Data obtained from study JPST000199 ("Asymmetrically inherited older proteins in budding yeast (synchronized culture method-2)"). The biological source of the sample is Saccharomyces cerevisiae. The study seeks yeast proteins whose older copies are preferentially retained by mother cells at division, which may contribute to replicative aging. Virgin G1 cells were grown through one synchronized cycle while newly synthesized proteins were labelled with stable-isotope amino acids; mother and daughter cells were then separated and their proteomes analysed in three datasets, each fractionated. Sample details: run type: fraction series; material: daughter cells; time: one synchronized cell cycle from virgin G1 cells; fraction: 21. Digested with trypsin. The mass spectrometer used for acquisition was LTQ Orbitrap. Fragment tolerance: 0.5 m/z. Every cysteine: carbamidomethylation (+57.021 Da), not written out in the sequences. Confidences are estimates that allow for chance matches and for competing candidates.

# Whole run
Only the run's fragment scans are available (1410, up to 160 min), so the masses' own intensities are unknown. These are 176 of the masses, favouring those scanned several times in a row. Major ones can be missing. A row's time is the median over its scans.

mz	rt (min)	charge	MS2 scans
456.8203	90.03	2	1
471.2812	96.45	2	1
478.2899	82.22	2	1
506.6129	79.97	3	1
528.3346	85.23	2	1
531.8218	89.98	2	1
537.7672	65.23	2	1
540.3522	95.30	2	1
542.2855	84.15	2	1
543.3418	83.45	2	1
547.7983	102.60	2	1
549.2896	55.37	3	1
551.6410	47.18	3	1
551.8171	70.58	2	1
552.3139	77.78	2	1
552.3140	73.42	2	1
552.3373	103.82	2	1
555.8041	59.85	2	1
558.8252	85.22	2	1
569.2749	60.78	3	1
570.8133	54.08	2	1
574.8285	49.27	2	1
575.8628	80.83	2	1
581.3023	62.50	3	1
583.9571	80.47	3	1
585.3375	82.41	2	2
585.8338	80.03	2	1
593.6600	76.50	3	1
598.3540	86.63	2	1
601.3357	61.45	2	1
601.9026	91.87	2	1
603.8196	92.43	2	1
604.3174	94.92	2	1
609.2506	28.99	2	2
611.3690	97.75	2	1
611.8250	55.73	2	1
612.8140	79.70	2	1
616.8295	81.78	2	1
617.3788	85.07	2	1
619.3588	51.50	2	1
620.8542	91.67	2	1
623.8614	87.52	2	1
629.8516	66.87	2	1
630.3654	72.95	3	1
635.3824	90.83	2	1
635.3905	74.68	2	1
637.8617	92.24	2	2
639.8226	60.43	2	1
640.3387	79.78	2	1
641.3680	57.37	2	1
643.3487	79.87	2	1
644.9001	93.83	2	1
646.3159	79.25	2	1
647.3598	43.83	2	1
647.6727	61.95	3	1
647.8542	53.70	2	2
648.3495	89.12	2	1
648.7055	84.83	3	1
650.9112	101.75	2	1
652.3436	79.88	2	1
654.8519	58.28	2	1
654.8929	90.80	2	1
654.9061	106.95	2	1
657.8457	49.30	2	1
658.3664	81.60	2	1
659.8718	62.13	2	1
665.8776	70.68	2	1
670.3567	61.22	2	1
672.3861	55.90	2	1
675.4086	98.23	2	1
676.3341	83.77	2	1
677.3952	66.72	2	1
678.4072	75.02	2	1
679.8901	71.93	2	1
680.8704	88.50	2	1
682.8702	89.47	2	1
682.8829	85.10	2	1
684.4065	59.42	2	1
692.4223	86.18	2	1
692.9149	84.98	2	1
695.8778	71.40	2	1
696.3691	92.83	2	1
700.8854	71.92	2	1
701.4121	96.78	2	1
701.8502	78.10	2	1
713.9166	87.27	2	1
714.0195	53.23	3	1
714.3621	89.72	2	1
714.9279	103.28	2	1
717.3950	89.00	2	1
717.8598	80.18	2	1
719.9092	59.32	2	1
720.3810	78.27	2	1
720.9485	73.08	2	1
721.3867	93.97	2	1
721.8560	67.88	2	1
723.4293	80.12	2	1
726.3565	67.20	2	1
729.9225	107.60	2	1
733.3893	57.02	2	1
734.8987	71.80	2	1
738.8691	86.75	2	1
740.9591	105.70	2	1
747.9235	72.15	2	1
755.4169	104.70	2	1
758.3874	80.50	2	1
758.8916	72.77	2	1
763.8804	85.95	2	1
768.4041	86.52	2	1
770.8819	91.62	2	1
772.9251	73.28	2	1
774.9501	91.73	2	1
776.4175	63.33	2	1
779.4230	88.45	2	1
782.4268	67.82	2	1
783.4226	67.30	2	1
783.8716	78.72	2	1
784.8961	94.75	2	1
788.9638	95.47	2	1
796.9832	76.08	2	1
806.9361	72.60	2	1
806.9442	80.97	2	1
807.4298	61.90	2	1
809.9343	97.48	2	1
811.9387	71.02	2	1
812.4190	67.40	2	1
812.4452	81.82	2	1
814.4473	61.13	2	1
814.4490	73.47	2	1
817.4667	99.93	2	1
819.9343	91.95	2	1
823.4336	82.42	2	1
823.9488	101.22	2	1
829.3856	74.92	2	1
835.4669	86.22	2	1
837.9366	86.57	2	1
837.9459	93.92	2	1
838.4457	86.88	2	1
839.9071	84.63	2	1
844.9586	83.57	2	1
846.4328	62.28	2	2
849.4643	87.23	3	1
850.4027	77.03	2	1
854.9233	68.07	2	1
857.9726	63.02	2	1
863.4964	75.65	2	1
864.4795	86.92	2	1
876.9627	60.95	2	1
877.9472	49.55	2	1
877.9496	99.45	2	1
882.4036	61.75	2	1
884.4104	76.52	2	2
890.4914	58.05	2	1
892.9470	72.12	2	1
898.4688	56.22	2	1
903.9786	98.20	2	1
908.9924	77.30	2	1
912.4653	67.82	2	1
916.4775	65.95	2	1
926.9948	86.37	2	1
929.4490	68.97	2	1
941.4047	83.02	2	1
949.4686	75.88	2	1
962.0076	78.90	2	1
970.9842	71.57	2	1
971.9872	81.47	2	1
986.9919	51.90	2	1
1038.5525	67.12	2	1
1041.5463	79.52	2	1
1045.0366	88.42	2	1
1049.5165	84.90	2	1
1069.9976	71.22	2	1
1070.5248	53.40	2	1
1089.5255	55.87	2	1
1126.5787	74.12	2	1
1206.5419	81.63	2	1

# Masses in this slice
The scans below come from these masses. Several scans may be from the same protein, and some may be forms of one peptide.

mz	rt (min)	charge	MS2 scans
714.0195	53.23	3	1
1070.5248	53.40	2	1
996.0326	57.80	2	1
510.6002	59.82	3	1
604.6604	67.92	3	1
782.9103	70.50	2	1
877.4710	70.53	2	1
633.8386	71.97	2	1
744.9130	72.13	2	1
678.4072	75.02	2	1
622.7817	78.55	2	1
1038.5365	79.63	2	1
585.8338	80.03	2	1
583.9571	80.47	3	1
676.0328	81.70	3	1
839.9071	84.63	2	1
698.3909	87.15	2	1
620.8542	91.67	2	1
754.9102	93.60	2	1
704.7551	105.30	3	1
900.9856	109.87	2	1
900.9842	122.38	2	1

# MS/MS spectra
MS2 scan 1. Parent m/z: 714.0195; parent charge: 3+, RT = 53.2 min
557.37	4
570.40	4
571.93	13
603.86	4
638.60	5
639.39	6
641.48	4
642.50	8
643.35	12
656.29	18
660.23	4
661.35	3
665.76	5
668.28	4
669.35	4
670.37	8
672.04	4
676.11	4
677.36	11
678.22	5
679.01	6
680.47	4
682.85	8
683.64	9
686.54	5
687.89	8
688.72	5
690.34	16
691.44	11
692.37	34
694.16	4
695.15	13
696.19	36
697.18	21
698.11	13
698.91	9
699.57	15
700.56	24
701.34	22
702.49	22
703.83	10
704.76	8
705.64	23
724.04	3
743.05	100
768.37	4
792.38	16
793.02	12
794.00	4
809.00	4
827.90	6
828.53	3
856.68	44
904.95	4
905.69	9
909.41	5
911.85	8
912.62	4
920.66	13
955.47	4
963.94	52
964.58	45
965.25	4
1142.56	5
Candidates:
* NVSQGAVPSSAPPVSGGNYSHK (confidence 90%)
Annotated peaks:
- 743.05: y15 2+
- 963.94: y20 2+
- 856.68: y18 2+
- 656.29: b7
- 690.34: b15 2+
- 792.38: y16 2+
- 571.93: y11 2+
- 920.66: y19 2+
- 643.35: y20 3+
- 827.90: y17 2+
- 909.41: b10-H2O
- 1142.56: y11
- 557.37: b6

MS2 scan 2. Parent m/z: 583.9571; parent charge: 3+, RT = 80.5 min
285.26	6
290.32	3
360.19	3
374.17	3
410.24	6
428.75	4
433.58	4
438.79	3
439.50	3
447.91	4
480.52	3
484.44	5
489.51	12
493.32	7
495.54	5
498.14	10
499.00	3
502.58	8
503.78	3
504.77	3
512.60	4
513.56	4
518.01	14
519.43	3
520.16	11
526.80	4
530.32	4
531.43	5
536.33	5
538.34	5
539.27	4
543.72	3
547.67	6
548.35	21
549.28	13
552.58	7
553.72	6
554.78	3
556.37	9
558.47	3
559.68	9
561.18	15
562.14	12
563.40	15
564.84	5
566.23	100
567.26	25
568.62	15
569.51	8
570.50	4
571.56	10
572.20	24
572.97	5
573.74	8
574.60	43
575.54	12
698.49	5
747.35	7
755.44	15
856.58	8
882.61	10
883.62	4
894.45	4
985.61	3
Candidates:
* FFPPGSGSKESFFTSK (confidence 90%)
Annotated peaks:
- 561.18: b11 2+
- 518.01: b10 2+
- 559.68: y10 2+
- 374.17: b3-H2O

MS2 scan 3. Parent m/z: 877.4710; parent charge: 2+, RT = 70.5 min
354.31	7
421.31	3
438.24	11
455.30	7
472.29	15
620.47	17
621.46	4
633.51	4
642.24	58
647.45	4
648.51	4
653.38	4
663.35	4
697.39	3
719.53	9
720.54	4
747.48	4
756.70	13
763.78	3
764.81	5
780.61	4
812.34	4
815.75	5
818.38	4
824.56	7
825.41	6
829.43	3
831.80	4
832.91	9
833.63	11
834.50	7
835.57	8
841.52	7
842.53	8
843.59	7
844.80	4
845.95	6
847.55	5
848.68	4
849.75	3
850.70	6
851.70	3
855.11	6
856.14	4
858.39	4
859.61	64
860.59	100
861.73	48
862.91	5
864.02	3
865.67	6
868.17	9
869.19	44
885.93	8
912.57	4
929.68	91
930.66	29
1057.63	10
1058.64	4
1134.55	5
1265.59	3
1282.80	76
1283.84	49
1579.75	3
Candidates:
* NQNDPQKPIVGQIFR (confidence 99%)
Annotated peaks:
- 929.68: y8
- 1282.80: y11
- 642.24: y11 2+
- 1283.84: y11 iso1
- 930.66: y8 iso1
- 620.47: y5
- 472.29: b4
- 756.70: y13 2+
- 1057.63: y9
- 719.53: y6
- 455.30: b4-NH3
- 1134.55: b10
- 1058.64: y9 iso1
- 720.54: y6 iso1
- 621.46: y5 iso1
- 912.57: y8-NH3
- 697.39: b6

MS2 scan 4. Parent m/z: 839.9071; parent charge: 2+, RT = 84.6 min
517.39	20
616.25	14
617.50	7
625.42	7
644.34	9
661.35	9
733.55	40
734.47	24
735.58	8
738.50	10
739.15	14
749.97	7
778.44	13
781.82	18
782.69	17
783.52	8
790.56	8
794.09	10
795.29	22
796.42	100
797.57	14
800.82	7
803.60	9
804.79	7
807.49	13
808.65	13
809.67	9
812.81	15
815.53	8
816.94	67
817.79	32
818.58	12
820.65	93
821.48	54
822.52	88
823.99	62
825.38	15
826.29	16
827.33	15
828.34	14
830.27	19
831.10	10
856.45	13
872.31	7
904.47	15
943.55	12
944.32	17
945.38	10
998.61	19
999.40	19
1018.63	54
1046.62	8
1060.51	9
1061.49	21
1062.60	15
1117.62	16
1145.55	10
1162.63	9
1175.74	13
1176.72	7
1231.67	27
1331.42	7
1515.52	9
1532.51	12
Candidates:
* TTNMNVNNCIWALK (confidence 90%)
Annotated peaks:
- 1018.63: y8
- 1231.67: y10
- 517.39: y4
- 1117.62: y9
- 904.47: y7
- 739.15: y12 2+
- 1145.55: b10-NH3
- 661.35: b6
- 644.34: b6-NH3
- 1162.63: b10
- 790.56: y6
- 872.31: b8-NH3
- 1331.42: b11-NH3

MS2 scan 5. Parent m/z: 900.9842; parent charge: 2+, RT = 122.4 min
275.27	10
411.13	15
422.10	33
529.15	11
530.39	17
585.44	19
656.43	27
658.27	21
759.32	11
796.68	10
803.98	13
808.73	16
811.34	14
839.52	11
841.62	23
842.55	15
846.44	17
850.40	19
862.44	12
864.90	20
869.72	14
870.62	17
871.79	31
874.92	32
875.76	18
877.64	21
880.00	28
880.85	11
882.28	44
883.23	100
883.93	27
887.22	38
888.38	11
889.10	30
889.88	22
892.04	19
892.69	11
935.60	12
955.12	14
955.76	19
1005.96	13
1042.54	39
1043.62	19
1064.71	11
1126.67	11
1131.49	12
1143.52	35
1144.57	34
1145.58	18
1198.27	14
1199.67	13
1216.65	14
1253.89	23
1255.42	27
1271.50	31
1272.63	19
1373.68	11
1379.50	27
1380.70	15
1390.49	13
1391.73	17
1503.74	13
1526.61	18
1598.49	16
Candidates:
* IALSDRELVNCILER (confidence 85%)
Annotated peaks:
- 1271.50: b11
- 656.43: b6
- 892.04: precursor-H2O 2+
- 1272.63: b11 iso1
- 530.39: y4
- 1503.74: y12

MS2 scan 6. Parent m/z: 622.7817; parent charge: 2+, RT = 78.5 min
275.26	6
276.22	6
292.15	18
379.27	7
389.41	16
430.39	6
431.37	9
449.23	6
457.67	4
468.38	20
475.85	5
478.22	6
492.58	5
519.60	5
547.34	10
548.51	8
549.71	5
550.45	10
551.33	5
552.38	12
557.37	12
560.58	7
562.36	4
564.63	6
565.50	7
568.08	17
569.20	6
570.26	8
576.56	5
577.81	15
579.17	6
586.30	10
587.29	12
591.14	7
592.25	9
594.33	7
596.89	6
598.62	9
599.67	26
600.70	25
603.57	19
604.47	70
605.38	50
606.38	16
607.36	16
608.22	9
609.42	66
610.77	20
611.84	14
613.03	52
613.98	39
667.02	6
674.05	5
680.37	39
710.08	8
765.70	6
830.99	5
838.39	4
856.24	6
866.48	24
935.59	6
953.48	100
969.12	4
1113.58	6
Candidates:
* MCSWAGYITR (confidence 99%)
Annotated peaks:
- 953.48: y8
- 609.42: y5
- 680.37: y6
- 866.48: y7
- 468.38: y8-H2O 2+
- 292.15: b2
- 389.41: y3
- 552.38: y4
- 557.37: y9 2+
- 547.34: b4-H2O
- 379.27: b3
- 1113.58: y9
- 935.59: y8-H2O
- 856.24: b7
- 276.22: y2
- 838.39: b7-H2O

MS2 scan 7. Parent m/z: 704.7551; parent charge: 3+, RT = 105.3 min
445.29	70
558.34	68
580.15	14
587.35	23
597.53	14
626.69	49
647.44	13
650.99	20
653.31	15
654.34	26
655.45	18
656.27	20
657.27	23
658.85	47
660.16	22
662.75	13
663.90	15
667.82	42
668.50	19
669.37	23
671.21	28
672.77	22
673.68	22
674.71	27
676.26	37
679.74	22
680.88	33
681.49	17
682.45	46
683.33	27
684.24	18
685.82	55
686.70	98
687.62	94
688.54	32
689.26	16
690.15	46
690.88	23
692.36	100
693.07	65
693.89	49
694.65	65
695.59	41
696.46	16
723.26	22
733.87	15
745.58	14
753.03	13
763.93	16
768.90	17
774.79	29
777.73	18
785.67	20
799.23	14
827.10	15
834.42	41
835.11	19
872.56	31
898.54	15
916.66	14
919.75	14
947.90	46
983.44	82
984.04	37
Candidates:
* ATLLVQIPSGIFSILIPMAK (confidence 90%)
Annotated peaks:
- 983.44: b19 2+
- 947.90: b18 2+
- 834.42: b16 2+
- 872.56: y8
- 785.67: y7
- 777.73: b15 2+

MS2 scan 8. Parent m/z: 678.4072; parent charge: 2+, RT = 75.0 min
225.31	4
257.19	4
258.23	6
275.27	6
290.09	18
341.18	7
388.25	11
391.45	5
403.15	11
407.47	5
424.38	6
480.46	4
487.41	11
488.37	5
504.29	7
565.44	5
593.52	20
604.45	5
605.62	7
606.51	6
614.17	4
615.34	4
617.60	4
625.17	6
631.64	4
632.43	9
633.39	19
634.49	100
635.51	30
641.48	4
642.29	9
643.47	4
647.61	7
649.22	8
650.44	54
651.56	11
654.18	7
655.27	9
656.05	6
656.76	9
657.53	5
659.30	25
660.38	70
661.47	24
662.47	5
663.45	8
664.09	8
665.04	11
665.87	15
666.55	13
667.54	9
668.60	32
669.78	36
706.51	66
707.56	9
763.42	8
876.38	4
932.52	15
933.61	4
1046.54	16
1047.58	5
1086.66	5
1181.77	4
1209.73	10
Candidates:
* RIPIIIPENYK (confidence 99%)
Annotated peaks:
- 706.51: b6
- 650.44: y5
- 669.78: precursor-H2O 2+
- 593.52: b5
- 633.39: y5-NH3
- 1046.54: b9
- 932.52: b8
- 651.56: y5 iso1
- 1209.73: b10
- 632.43: y5-H2O
- 707.56: b6 iso1
- 763.42: y6
- 424.38: y3
- 1086.66: y9
- 565.44: a5
- 1047.58: b9 iso1
- 876.38: y7
- 480.46: b4
- 933.61: b8 iso1

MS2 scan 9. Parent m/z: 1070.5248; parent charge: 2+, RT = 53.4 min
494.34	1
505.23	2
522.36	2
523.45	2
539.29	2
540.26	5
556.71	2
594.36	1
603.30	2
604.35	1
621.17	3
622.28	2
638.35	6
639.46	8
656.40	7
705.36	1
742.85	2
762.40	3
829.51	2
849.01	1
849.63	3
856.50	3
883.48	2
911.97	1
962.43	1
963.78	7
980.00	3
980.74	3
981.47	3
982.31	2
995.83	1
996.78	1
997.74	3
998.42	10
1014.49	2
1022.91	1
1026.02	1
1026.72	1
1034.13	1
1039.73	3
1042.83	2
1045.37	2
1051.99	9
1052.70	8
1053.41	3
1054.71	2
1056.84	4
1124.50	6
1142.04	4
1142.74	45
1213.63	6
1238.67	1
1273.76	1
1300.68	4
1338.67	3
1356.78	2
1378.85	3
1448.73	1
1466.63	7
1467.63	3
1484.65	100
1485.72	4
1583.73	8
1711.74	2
The same neutral mass as scan 1, at another charge and at about the same time. The peaks in common include that scan's b7, y11 and y18 2+.
Candidates:
* NVSQGAVPSSAPPVSGGNYSHK (confidence 99%)
Annotated peaks:
- 1484.65: y15
- 1142.74: y11
- 998.42: b11
- 1583.73: y16
- 639.46: b7-NH3
- 1466.63: y15-H2O
- 656.40: b7
- 1213.63: y12
- 638.35: b7-H2O
- 1124.50: y11-H2O
- 540.26: b6-NH3
- 1300.68: y13
- 1485.72: y15 iso1
- 849.63: y8
- 981.47: b11-NH3
- 856.50: y18 2+
- 762.40: y7
- 1378.85: b15
- 982.31: b11-NH3 iso1

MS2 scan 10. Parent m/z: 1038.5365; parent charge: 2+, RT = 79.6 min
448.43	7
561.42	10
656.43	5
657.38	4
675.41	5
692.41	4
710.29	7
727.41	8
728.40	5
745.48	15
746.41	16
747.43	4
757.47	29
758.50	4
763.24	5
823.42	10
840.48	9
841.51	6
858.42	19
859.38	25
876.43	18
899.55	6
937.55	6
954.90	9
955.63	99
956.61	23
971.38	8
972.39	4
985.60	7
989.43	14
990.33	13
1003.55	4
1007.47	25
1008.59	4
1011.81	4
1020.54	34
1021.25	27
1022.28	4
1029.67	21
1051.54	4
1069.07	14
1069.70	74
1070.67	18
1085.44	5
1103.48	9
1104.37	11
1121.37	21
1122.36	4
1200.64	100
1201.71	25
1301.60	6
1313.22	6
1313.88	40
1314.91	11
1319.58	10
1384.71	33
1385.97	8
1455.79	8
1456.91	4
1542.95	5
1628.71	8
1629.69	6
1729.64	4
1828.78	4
Candidates:
* QGSSSSSAAIMNPTPVLTVTK (confidence 99%)
Annotated peaks:
- 1200.64: y11
- 955.63: y9
- 1069.70: y10
- 1313.88: y12
- 1384.71: y13
- 757.47: y7
- 1201.71: y11 iso1
- 1007.47: b11
- 859.38: b10-NH3 or y17 2+
- 956.61: y9 iso1
- 1121.37: b12
- 1029.67: precursor-H2O 2+
- 858.42: y8 or b10-H2O
- 1070.67: y10 iso1
- 876.43: b10
- 746.41: b9-NH3
- 745.48: b9-H2O
- 989.43: b11-H2O
- 1104.37: b12-NH3
- 1314.91: y12 iso1
- 561.42: y5
- 1319.58: b14
- 1103.48: b12-H2O
- 840.48: y8-H2O
- 1628.71: b17
- 1455.79: y14
- 448.43: y4
- 1301.60: b14-H2O
- 1629.69: b17 iso1
- 937.55: y9-H2O
- 1542.95: y15
- 675.41: b8-NH3
- 747.43: b9-NH3 iso1
- 758.50: y7 iso1
- 1008.59: b11 iso1
- 1051.54: y10-H2O
- 1122.36: b12 iso1
- 1456.91: y14 iso1
- 1828.78: b19
- 692.41: b8

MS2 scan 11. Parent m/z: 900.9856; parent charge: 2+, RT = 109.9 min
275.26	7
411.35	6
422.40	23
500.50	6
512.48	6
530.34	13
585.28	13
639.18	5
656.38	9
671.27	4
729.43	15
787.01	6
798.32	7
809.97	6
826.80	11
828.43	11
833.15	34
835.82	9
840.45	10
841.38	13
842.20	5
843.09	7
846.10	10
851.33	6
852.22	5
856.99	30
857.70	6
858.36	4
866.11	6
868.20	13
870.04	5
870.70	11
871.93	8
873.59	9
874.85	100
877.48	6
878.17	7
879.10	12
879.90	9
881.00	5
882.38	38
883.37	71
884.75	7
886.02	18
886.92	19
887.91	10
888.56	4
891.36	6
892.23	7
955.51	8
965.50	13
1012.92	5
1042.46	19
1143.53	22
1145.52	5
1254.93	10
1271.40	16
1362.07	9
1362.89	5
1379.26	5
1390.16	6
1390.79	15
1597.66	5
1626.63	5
Same precursor as scan 5, but 13 min earlier. Shared peaks include that scan's b6, b11 and y4.
Candidates:
* IALSDRELVNCILER (confidence 90%)
Annotated peaks:
- 1271.40: b11
- 530.34: y4
- 656.38: b6
- 892.23: precursor-H2O 2+
- 639.18: b6-NH3
- 1145.52: y9

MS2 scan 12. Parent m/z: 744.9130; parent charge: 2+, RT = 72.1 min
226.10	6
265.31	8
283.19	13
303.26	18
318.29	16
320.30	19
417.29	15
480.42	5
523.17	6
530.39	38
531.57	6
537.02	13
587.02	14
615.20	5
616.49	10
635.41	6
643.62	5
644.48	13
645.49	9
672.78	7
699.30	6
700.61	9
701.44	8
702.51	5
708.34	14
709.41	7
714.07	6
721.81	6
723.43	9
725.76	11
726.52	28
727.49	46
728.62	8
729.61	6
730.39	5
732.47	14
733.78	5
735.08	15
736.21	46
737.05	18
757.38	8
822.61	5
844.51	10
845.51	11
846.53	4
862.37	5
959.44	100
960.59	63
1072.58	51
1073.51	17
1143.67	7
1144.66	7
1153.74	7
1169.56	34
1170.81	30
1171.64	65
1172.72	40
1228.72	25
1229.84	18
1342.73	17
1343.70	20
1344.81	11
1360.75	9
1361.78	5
Candidates:
* YRPQVLSDIVGNK (confidence 99%)
Annotated peaks:
- 959.44: b8
- 1171.64: b10
- 960.59: b8 iso1
- 1072.58: y10 or b9
- 736.21: precursor-H2O 2+
- 1172.72: b10 iso1
- 530.39: y5
- 1169.56: y11
- 1228.72: b11
- 320.30: b2
- 303.26: b2-NH3
- 1229.84: b11 iso1
- 1342.73: b12
- 318.29: y3
- 417.29: y4 or b3
- 732.47: y7
- 537.02: y10 2+ or b9 2+
- 644.48: b5
- 845.51: y8
- 844.51: b7
- 616.49: a5
- 757.38: b6
- 1143.67: a10
- 1153.74: b10-H2O
- 531.57: y5 iso1
- 480.42: b8 2+
- 846.53: y8 iso1

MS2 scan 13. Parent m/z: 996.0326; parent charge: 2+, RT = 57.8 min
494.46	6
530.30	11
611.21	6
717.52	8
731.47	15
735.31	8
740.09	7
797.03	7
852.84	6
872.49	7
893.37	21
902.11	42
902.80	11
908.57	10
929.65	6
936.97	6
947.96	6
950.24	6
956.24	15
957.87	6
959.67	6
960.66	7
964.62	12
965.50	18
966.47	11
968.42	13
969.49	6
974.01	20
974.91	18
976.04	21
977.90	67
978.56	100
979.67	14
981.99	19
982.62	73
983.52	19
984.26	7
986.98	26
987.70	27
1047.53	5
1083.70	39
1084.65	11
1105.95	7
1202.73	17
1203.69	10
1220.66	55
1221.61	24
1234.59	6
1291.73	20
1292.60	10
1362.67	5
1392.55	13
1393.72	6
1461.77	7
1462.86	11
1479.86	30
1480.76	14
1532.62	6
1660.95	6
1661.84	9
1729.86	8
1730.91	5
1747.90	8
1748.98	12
Candidates:
* TSPIISTAHTPQQVAQSPK (confidence 99%)
Annotated peaks:
- 982.62: y9
- 1220.66: y11
- 902.11: y17 2+
- 1083.70: y10
- 1479.86: y14
- 986.98: precursor-H2O 2+
- 1221.61: y11 iso1
- 1291.73: y12
- 983.52: y9 iso1
- 965.50: y9-NH3
- 1202.73: y11-H2O
- 731.47: b14 2+ or y14-H2O 2+
- 1480.76: y14 iso1
- 964.62: y9-H2O
- 1084.65: y10 iso1
- 966.47: y9-NH3 iso1
- 1462.86: y14-NH3
- 530.30: y5
- 908.57: b9
- 1292.60: y12 iso1
- 1747.90: b17
- 1729.86: b17-H2O
- 797.03: y15 2+
- 1660.95: b16
- 494.46: b5-H2O
- 1234.59: b12
- 1362.67: b13

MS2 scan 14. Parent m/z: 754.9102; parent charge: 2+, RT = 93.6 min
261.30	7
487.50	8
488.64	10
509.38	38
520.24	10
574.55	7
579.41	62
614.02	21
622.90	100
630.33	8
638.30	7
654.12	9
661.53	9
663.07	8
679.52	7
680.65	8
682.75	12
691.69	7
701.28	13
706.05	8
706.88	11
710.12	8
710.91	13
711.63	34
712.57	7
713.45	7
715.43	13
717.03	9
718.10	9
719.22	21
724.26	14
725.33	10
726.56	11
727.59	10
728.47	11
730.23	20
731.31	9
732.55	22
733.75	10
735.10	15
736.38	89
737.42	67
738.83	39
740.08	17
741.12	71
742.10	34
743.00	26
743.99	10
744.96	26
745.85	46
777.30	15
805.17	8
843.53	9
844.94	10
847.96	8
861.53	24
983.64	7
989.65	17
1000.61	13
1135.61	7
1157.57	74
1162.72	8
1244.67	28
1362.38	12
Candidates:
* TYSPAQIGGFILNK (confidence 99%)
Annotated peaks:
- 622.90: y12 2+
- 1157.57: y11
- 579.41: y11 2+
- 745.85: precursor-H2O 2+
- 1244.67: y12
- 861.53: y8
- 614.02: y12-H2O 2+
- 989.65: y9
- 520.24: b5
- 630.33: b6-H2O
- 487.50: y4
- 261.30: y2
- 1135.61: b11

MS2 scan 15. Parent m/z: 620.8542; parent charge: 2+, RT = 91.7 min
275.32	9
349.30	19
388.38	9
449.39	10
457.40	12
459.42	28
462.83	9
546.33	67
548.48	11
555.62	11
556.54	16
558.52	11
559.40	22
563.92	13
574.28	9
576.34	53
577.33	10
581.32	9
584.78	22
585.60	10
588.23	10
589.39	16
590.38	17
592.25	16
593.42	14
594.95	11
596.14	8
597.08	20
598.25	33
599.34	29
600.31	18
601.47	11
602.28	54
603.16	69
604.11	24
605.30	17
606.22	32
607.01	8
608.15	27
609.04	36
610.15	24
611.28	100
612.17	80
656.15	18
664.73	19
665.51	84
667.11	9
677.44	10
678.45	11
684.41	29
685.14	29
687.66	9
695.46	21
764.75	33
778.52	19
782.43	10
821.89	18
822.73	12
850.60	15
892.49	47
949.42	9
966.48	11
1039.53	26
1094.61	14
Candidates:
* NSFNILSAIQK[+6.0201] (confidence 98%)
Annotated peaks:
- 665.51: y6
- 576.34: b5
- 892.49: y8
- 1039.53: y9
- 349.30: b3
- 778.52: y7
- 563.92: y10 2+
- 577.33: b5 iso1

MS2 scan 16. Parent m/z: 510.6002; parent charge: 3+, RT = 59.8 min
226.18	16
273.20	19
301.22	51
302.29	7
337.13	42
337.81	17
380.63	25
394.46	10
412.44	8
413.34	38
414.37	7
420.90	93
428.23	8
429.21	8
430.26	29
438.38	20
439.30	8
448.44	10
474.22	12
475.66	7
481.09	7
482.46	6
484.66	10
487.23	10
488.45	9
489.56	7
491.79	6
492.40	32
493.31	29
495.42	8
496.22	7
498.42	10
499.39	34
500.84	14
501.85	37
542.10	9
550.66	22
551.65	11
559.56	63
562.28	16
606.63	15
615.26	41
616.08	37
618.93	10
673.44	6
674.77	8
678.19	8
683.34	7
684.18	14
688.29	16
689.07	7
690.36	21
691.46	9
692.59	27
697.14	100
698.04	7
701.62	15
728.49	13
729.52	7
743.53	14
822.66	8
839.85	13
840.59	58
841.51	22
Candidates:
* YLQSESMRQIFK (confidence 90%)
Annotated peaks:
- 492.40: b4
- 692.59: b11 2+
- 690.36: b6-H2O
- 562.28: b9 2+
- 684.18: y11 2+
- 474.22: b4-H2O
- 498.42: b8 2+
- 822.66: y6
- 673.44: y5-H2O

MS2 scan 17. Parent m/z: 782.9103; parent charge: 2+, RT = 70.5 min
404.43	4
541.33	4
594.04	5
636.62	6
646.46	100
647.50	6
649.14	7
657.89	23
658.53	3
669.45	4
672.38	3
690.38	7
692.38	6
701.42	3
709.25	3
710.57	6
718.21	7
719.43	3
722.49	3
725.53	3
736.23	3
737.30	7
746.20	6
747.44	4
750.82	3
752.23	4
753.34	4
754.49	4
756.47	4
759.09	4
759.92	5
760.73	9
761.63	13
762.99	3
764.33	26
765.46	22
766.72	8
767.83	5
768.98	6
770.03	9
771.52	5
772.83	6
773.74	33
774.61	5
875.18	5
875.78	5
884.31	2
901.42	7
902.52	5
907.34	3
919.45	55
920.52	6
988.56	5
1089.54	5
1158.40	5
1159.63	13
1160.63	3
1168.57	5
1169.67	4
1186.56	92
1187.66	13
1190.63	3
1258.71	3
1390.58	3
Candidates:
* YSKPTLNDPNLFR (confidence 99%)
Annotated peaks:
- 646.46: y5
- 1186.56: y10
- 919.45: b8
- 773.74: precursor-H2O 2+
- 657.89: y11 2+
- 761.63: y6
- 1187.66: y10 iso1
- 901.42: b8-H2O
- 690.38: b6
- 647.50: y5 iso1
- 920.52: b8 iso1
- 1089.54: y9
- 1168.57: y10-H2O
- 672.38: b6-H2O
- 1390.58: b12

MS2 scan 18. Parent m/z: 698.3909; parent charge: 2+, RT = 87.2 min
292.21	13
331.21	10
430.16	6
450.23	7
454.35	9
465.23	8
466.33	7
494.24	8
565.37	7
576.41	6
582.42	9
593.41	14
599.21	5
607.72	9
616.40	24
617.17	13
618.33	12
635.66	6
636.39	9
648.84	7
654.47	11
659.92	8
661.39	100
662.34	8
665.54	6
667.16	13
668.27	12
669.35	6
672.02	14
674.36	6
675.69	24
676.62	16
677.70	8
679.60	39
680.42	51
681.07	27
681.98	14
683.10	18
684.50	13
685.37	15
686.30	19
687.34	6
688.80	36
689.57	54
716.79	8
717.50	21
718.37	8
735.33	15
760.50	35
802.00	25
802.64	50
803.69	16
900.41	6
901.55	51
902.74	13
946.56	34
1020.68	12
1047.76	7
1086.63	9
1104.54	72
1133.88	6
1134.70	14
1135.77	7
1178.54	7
Candidates:
* YQGTWVPLNIAK[+6.0201] (confidence 99%)
Annotated peaks:
- 661.39: y6
- 1104.54: y10
- 689.57: precursor-H2O 2+
- 760.50: y7
- 946.56: y8
- 735.33: b6
- 292.21: b2
- 331.21: b3-H2O or y6 2+
- 636.39: b5
- 1086.63: y10-H2O
- 662.34: y6 iso1
- 450.23: b4
- 1047.76: y9

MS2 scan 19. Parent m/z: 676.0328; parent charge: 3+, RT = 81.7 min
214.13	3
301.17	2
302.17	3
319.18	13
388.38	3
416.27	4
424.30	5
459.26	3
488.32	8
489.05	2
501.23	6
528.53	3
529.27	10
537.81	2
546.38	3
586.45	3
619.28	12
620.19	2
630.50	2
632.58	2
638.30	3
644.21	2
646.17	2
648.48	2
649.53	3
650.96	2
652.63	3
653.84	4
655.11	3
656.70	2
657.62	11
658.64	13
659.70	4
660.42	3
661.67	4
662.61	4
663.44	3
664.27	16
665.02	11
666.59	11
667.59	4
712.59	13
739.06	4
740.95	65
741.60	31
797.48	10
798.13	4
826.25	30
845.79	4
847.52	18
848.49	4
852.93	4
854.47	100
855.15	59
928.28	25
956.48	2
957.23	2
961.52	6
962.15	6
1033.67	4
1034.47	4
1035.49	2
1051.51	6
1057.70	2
Candidates: unidentified

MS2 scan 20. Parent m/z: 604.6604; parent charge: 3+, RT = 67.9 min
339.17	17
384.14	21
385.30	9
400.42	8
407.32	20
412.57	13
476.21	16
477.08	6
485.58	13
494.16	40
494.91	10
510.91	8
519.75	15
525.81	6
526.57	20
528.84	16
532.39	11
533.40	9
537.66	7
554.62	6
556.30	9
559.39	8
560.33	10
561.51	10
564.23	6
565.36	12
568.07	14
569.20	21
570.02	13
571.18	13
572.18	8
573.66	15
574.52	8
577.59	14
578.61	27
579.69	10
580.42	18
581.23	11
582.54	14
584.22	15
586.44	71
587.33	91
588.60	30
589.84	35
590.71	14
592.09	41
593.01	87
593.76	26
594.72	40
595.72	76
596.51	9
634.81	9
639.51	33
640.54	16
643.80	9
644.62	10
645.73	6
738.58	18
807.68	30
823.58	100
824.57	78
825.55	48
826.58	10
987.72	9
Candidates:
* TPYVHSNSTSVILPYK[+6.0201] (confidence 55%)
Annotated peaks:
- 587.33: b11 2+
- 494.16: b9 2+
- 639.51: y5
- 807.68: y14 2+
- 526.57: y4
- 580.42: b5-H2O
- 738.58: y6
- 640.54: y5 iso1
- 643.80: b12 2+
- 987.72: b9
- 400.42: b7 2+
- 537.66: b10 2+
- 564.23: y10 2+

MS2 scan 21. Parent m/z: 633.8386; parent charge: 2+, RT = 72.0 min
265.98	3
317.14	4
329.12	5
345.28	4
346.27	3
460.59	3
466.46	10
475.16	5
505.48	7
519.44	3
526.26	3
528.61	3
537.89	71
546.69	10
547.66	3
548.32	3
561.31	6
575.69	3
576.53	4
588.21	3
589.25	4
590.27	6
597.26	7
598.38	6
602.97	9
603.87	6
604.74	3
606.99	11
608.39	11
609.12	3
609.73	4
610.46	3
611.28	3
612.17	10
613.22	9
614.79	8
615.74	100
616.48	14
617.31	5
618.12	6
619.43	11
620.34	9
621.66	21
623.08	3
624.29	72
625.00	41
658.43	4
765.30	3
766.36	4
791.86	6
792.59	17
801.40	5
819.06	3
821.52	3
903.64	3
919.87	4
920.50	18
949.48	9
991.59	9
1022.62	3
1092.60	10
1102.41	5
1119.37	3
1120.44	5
Candidates:
* SSTAQYYSILK[+6.0201] (confidence 99%)
Annotated peaks:
- 537.89: y9-H2O 2+
- 625.00: precursor-H2O 2+
- 920.50: y7
- 792.59: y6
- 546.69: y9 2+
- 466.46: y4
- 1092.60: y9
- 991.59: y8
- 329.12: b4-H2O
- 475.16: b5
- 801.40: b7

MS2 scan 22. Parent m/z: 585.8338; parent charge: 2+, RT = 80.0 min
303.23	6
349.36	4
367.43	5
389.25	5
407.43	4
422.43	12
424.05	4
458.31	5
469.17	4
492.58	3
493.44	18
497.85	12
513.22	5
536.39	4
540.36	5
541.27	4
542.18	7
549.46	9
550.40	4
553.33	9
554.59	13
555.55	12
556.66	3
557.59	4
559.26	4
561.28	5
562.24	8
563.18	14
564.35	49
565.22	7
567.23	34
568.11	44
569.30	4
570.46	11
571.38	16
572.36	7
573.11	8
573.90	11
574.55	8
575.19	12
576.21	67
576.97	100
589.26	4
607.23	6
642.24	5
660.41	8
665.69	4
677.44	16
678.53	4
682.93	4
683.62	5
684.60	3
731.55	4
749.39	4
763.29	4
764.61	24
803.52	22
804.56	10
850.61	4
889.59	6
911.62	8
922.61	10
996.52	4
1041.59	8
Candidates: unassigned

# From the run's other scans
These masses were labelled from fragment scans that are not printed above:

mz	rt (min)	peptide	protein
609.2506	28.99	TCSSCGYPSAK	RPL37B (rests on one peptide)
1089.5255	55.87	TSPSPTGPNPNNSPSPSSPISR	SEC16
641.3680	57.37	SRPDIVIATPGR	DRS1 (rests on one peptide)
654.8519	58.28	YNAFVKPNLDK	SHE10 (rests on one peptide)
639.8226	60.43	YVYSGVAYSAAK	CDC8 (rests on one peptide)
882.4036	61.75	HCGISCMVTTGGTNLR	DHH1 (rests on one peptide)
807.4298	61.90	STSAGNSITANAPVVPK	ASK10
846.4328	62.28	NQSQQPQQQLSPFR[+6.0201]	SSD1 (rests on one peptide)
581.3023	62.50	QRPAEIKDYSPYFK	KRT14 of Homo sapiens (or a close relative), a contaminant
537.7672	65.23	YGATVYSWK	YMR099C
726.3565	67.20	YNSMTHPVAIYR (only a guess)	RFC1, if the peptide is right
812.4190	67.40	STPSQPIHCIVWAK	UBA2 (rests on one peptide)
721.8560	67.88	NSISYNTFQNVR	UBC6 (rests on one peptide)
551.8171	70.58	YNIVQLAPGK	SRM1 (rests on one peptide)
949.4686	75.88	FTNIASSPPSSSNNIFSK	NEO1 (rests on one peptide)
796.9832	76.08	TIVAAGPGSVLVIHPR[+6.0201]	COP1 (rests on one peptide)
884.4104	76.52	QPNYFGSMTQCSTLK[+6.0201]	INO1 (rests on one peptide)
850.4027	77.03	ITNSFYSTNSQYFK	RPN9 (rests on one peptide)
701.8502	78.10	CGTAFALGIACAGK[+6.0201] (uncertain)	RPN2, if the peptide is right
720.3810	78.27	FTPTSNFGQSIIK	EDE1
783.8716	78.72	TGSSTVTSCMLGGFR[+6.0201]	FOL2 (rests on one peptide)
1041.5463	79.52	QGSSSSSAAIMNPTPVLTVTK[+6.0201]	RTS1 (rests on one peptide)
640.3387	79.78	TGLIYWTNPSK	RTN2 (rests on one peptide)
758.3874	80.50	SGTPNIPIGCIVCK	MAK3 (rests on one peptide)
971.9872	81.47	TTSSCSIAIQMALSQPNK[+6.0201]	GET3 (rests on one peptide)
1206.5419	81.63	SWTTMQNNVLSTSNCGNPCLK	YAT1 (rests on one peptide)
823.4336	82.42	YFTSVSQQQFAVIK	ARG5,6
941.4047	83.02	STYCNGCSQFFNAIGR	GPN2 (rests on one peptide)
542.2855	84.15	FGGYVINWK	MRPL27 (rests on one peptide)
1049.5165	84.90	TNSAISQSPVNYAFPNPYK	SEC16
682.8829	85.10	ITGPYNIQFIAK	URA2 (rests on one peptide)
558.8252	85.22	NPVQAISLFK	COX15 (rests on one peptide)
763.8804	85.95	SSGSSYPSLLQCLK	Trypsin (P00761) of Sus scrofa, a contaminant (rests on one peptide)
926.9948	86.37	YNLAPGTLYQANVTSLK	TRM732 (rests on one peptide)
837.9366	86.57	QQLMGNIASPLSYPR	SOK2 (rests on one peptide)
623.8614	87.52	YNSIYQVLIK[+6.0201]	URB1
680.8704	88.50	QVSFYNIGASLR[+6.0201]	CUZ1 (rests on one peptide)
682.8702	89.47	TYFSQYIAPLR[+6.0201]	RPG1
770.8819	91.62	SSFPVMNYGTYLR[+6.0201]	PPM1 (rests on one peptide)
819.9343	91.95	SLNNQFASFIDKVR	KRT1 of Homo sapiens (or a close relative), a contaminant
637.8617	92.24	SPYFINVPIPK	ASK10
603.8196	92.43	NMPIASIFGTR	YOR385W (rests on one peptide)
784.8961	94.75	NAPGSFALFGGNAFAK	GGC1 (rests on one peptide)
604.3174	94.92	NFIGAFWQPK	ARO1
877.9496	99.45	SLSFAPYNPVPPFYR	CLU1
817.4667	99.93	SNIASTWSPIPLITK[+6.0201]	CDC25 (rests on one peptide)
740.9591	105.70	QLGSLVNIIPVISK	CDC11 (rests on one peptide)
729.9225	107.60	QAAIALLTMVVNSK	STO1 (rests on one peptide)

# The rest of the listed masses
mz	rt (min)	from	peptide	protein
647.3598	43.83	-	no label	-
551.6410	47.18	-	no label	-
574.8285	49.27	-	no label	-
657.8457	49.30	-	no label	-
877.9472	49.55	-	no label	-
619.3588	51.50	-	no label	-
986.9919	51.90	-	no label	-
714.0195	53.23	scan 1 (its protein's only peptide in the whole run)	NVSQGAVPSSAPPVSGGNYSHK	SEC3 (rests on one peptide)
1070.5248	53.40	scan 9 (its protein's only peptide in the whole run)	NVSQGAVPSSAPPVSGGNYSHK	SEC3 (rests on one peptide)
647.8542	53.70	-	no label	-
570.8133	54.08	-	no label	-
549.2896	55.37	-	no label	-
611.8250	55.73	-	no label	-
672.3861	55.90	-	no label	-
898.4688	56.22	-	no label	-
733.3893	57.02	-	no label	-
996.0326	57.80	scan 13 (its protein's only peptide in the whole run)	TSPIISTAHTPQQVAQSPK	STE20 (rests on one peptide)
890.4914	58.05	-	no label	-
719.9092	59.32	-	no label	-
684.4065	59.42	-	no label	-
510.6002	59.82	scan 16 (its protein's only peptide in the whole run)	YLQSESMRQIFK	PER33 (rests on one peptide)
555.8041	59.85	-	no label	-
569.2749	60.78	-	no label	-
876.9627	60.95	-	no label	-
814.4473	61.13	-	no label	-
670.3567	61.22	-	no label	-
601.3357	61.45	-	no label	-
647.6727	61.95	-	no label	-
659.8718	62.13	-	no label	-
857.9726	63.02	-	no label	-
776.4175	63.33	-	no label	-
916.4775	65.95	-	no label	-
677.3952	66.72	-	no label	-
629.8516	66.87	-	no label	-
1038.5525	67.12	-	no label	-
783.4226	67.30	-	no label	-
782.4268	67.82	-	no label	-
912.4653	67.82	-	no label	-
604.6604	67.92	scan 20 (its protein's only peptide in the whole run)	TPYVHSNSTSVILPYK[+6.0201] (uncertain)	SBE2, if the peptide is right (rests on one peptide)
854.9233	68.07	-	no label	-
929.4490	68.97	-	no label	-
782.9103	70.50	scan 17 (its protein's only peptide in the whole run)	YSKPTLNDPNLFR	UGA2 (rests on one peptide)
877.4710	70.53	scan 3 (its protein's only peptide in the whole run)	NQNDPQKPIVGQIFR	RSC2 (rests on one peptide)
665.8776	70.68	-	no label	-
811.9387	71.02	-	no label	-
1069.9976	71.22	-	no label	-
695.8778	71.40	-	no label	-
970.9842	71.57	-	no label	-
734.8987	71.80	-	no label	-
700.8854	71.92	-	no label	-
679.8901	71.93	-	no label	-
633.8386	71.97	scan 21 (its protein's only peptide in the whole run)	SSTAQYYSILK[+6.0201]	YLR419W (rests on one peptide)
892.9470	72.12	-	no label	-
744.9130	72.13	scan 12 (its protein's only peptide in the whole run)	YRPQVLSDIVGNK	RFC4 (rests on one peptide)
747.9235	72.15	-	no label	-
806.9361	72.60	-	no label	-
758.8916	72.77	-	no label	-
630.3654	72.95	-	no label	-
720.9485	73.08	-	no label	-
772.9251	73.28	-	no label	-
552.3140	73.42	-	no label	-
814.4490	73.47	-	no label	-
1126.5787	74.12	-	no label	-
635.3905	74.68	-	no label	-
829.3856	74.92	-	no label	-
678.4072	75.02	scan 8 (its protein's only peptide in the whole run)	RIPIIIPENYK	APL5 (rests on one peptide)
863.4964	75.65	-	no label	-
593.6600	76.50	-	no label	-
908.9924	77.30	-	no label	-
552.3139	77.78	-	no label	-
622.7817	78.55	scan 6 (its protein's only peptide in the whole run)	MCSWAGYITR	PMT6 (rests on one peptide)
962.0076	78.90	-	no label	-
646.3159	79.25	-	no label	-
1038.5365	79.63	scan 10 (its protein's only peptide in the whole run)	QGSSSSSAAIMNPTPVLTVTK	RTS1 (rests on one peptide)
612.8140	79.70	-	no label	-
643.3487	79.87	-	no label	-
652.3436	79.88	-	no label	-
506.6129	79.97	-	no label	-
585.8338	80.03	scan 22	no label	-
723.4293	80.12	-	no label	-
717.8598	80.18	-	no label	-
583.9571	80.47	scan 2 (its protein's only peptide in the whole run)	FFPPGSGSKESFFTSK	YEH1 (rests on one peptide)
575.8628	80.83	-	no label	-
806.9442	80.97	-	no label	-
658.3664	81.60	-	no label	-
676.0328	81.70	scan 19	no label	-
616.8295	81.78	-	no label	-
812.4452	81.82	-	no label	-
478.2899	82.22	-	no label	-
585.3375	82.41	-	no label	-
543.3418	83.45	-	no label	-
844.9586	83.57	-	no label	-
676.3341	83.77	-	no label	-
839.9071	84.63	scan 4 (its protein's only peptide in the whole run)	TTNMNVNNCIWALK	RGR1 (rests on one peptide)
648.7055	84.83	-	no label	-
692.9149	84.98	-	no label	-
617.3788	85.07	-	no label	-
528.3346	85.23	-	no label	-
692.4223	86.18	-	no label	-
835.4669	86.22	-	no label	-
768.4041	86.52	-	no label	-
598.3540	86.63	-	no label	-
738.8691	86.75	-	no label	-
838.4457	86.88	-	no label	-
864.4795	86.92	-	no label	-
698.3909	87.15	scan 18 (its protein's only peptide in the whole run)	YQGTWVPLNIAK[+6.0201]	MBP1 (rests on one peptide)
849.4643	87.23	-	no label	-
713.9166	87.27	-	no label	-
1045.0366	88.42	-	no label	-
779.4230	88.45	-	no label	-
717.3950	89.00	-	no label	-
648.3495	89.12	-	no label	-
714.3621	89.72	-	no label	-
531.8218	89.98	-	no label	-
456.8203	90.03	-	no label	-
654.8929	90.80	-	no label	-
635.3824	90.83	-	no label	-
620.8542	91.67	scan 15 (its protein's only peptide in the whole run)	NSFNILSAIQK[+6.0201]	DBP5 (rests on one peptide)
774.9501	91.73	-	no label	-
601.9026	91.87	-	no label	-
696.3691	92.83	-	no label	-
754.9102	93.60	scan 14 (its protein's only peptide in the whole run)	TYSPAQIGGFILNK	ECM10 (rests on one peptide)
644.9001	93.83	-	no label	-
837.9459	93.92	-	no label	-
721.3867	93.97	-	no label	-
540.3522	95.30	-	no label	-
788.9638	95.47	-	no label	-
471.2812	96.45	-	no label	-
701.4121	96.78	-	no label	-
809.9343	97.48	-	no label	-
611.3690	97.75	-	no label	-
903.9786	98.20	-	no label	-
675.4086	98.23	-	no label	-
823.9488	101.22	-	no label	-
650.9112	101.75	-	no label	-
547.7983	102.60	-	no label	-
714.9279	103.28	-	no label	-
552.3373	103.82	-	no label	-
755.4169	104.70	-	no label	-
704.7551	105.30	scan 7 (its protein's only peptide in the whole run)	ATLLVQIPSGIFSILIPMAK	YJR124C (rests on one peptide)
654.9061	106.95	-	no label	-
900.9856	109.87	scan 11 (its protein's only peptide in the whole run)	IALSDRELVNCILER	PNT1 (rests on one peptide)
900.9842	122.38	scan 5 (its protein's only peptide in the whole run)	IALSDRELVNCILER	PNT1 (rests on one peptide)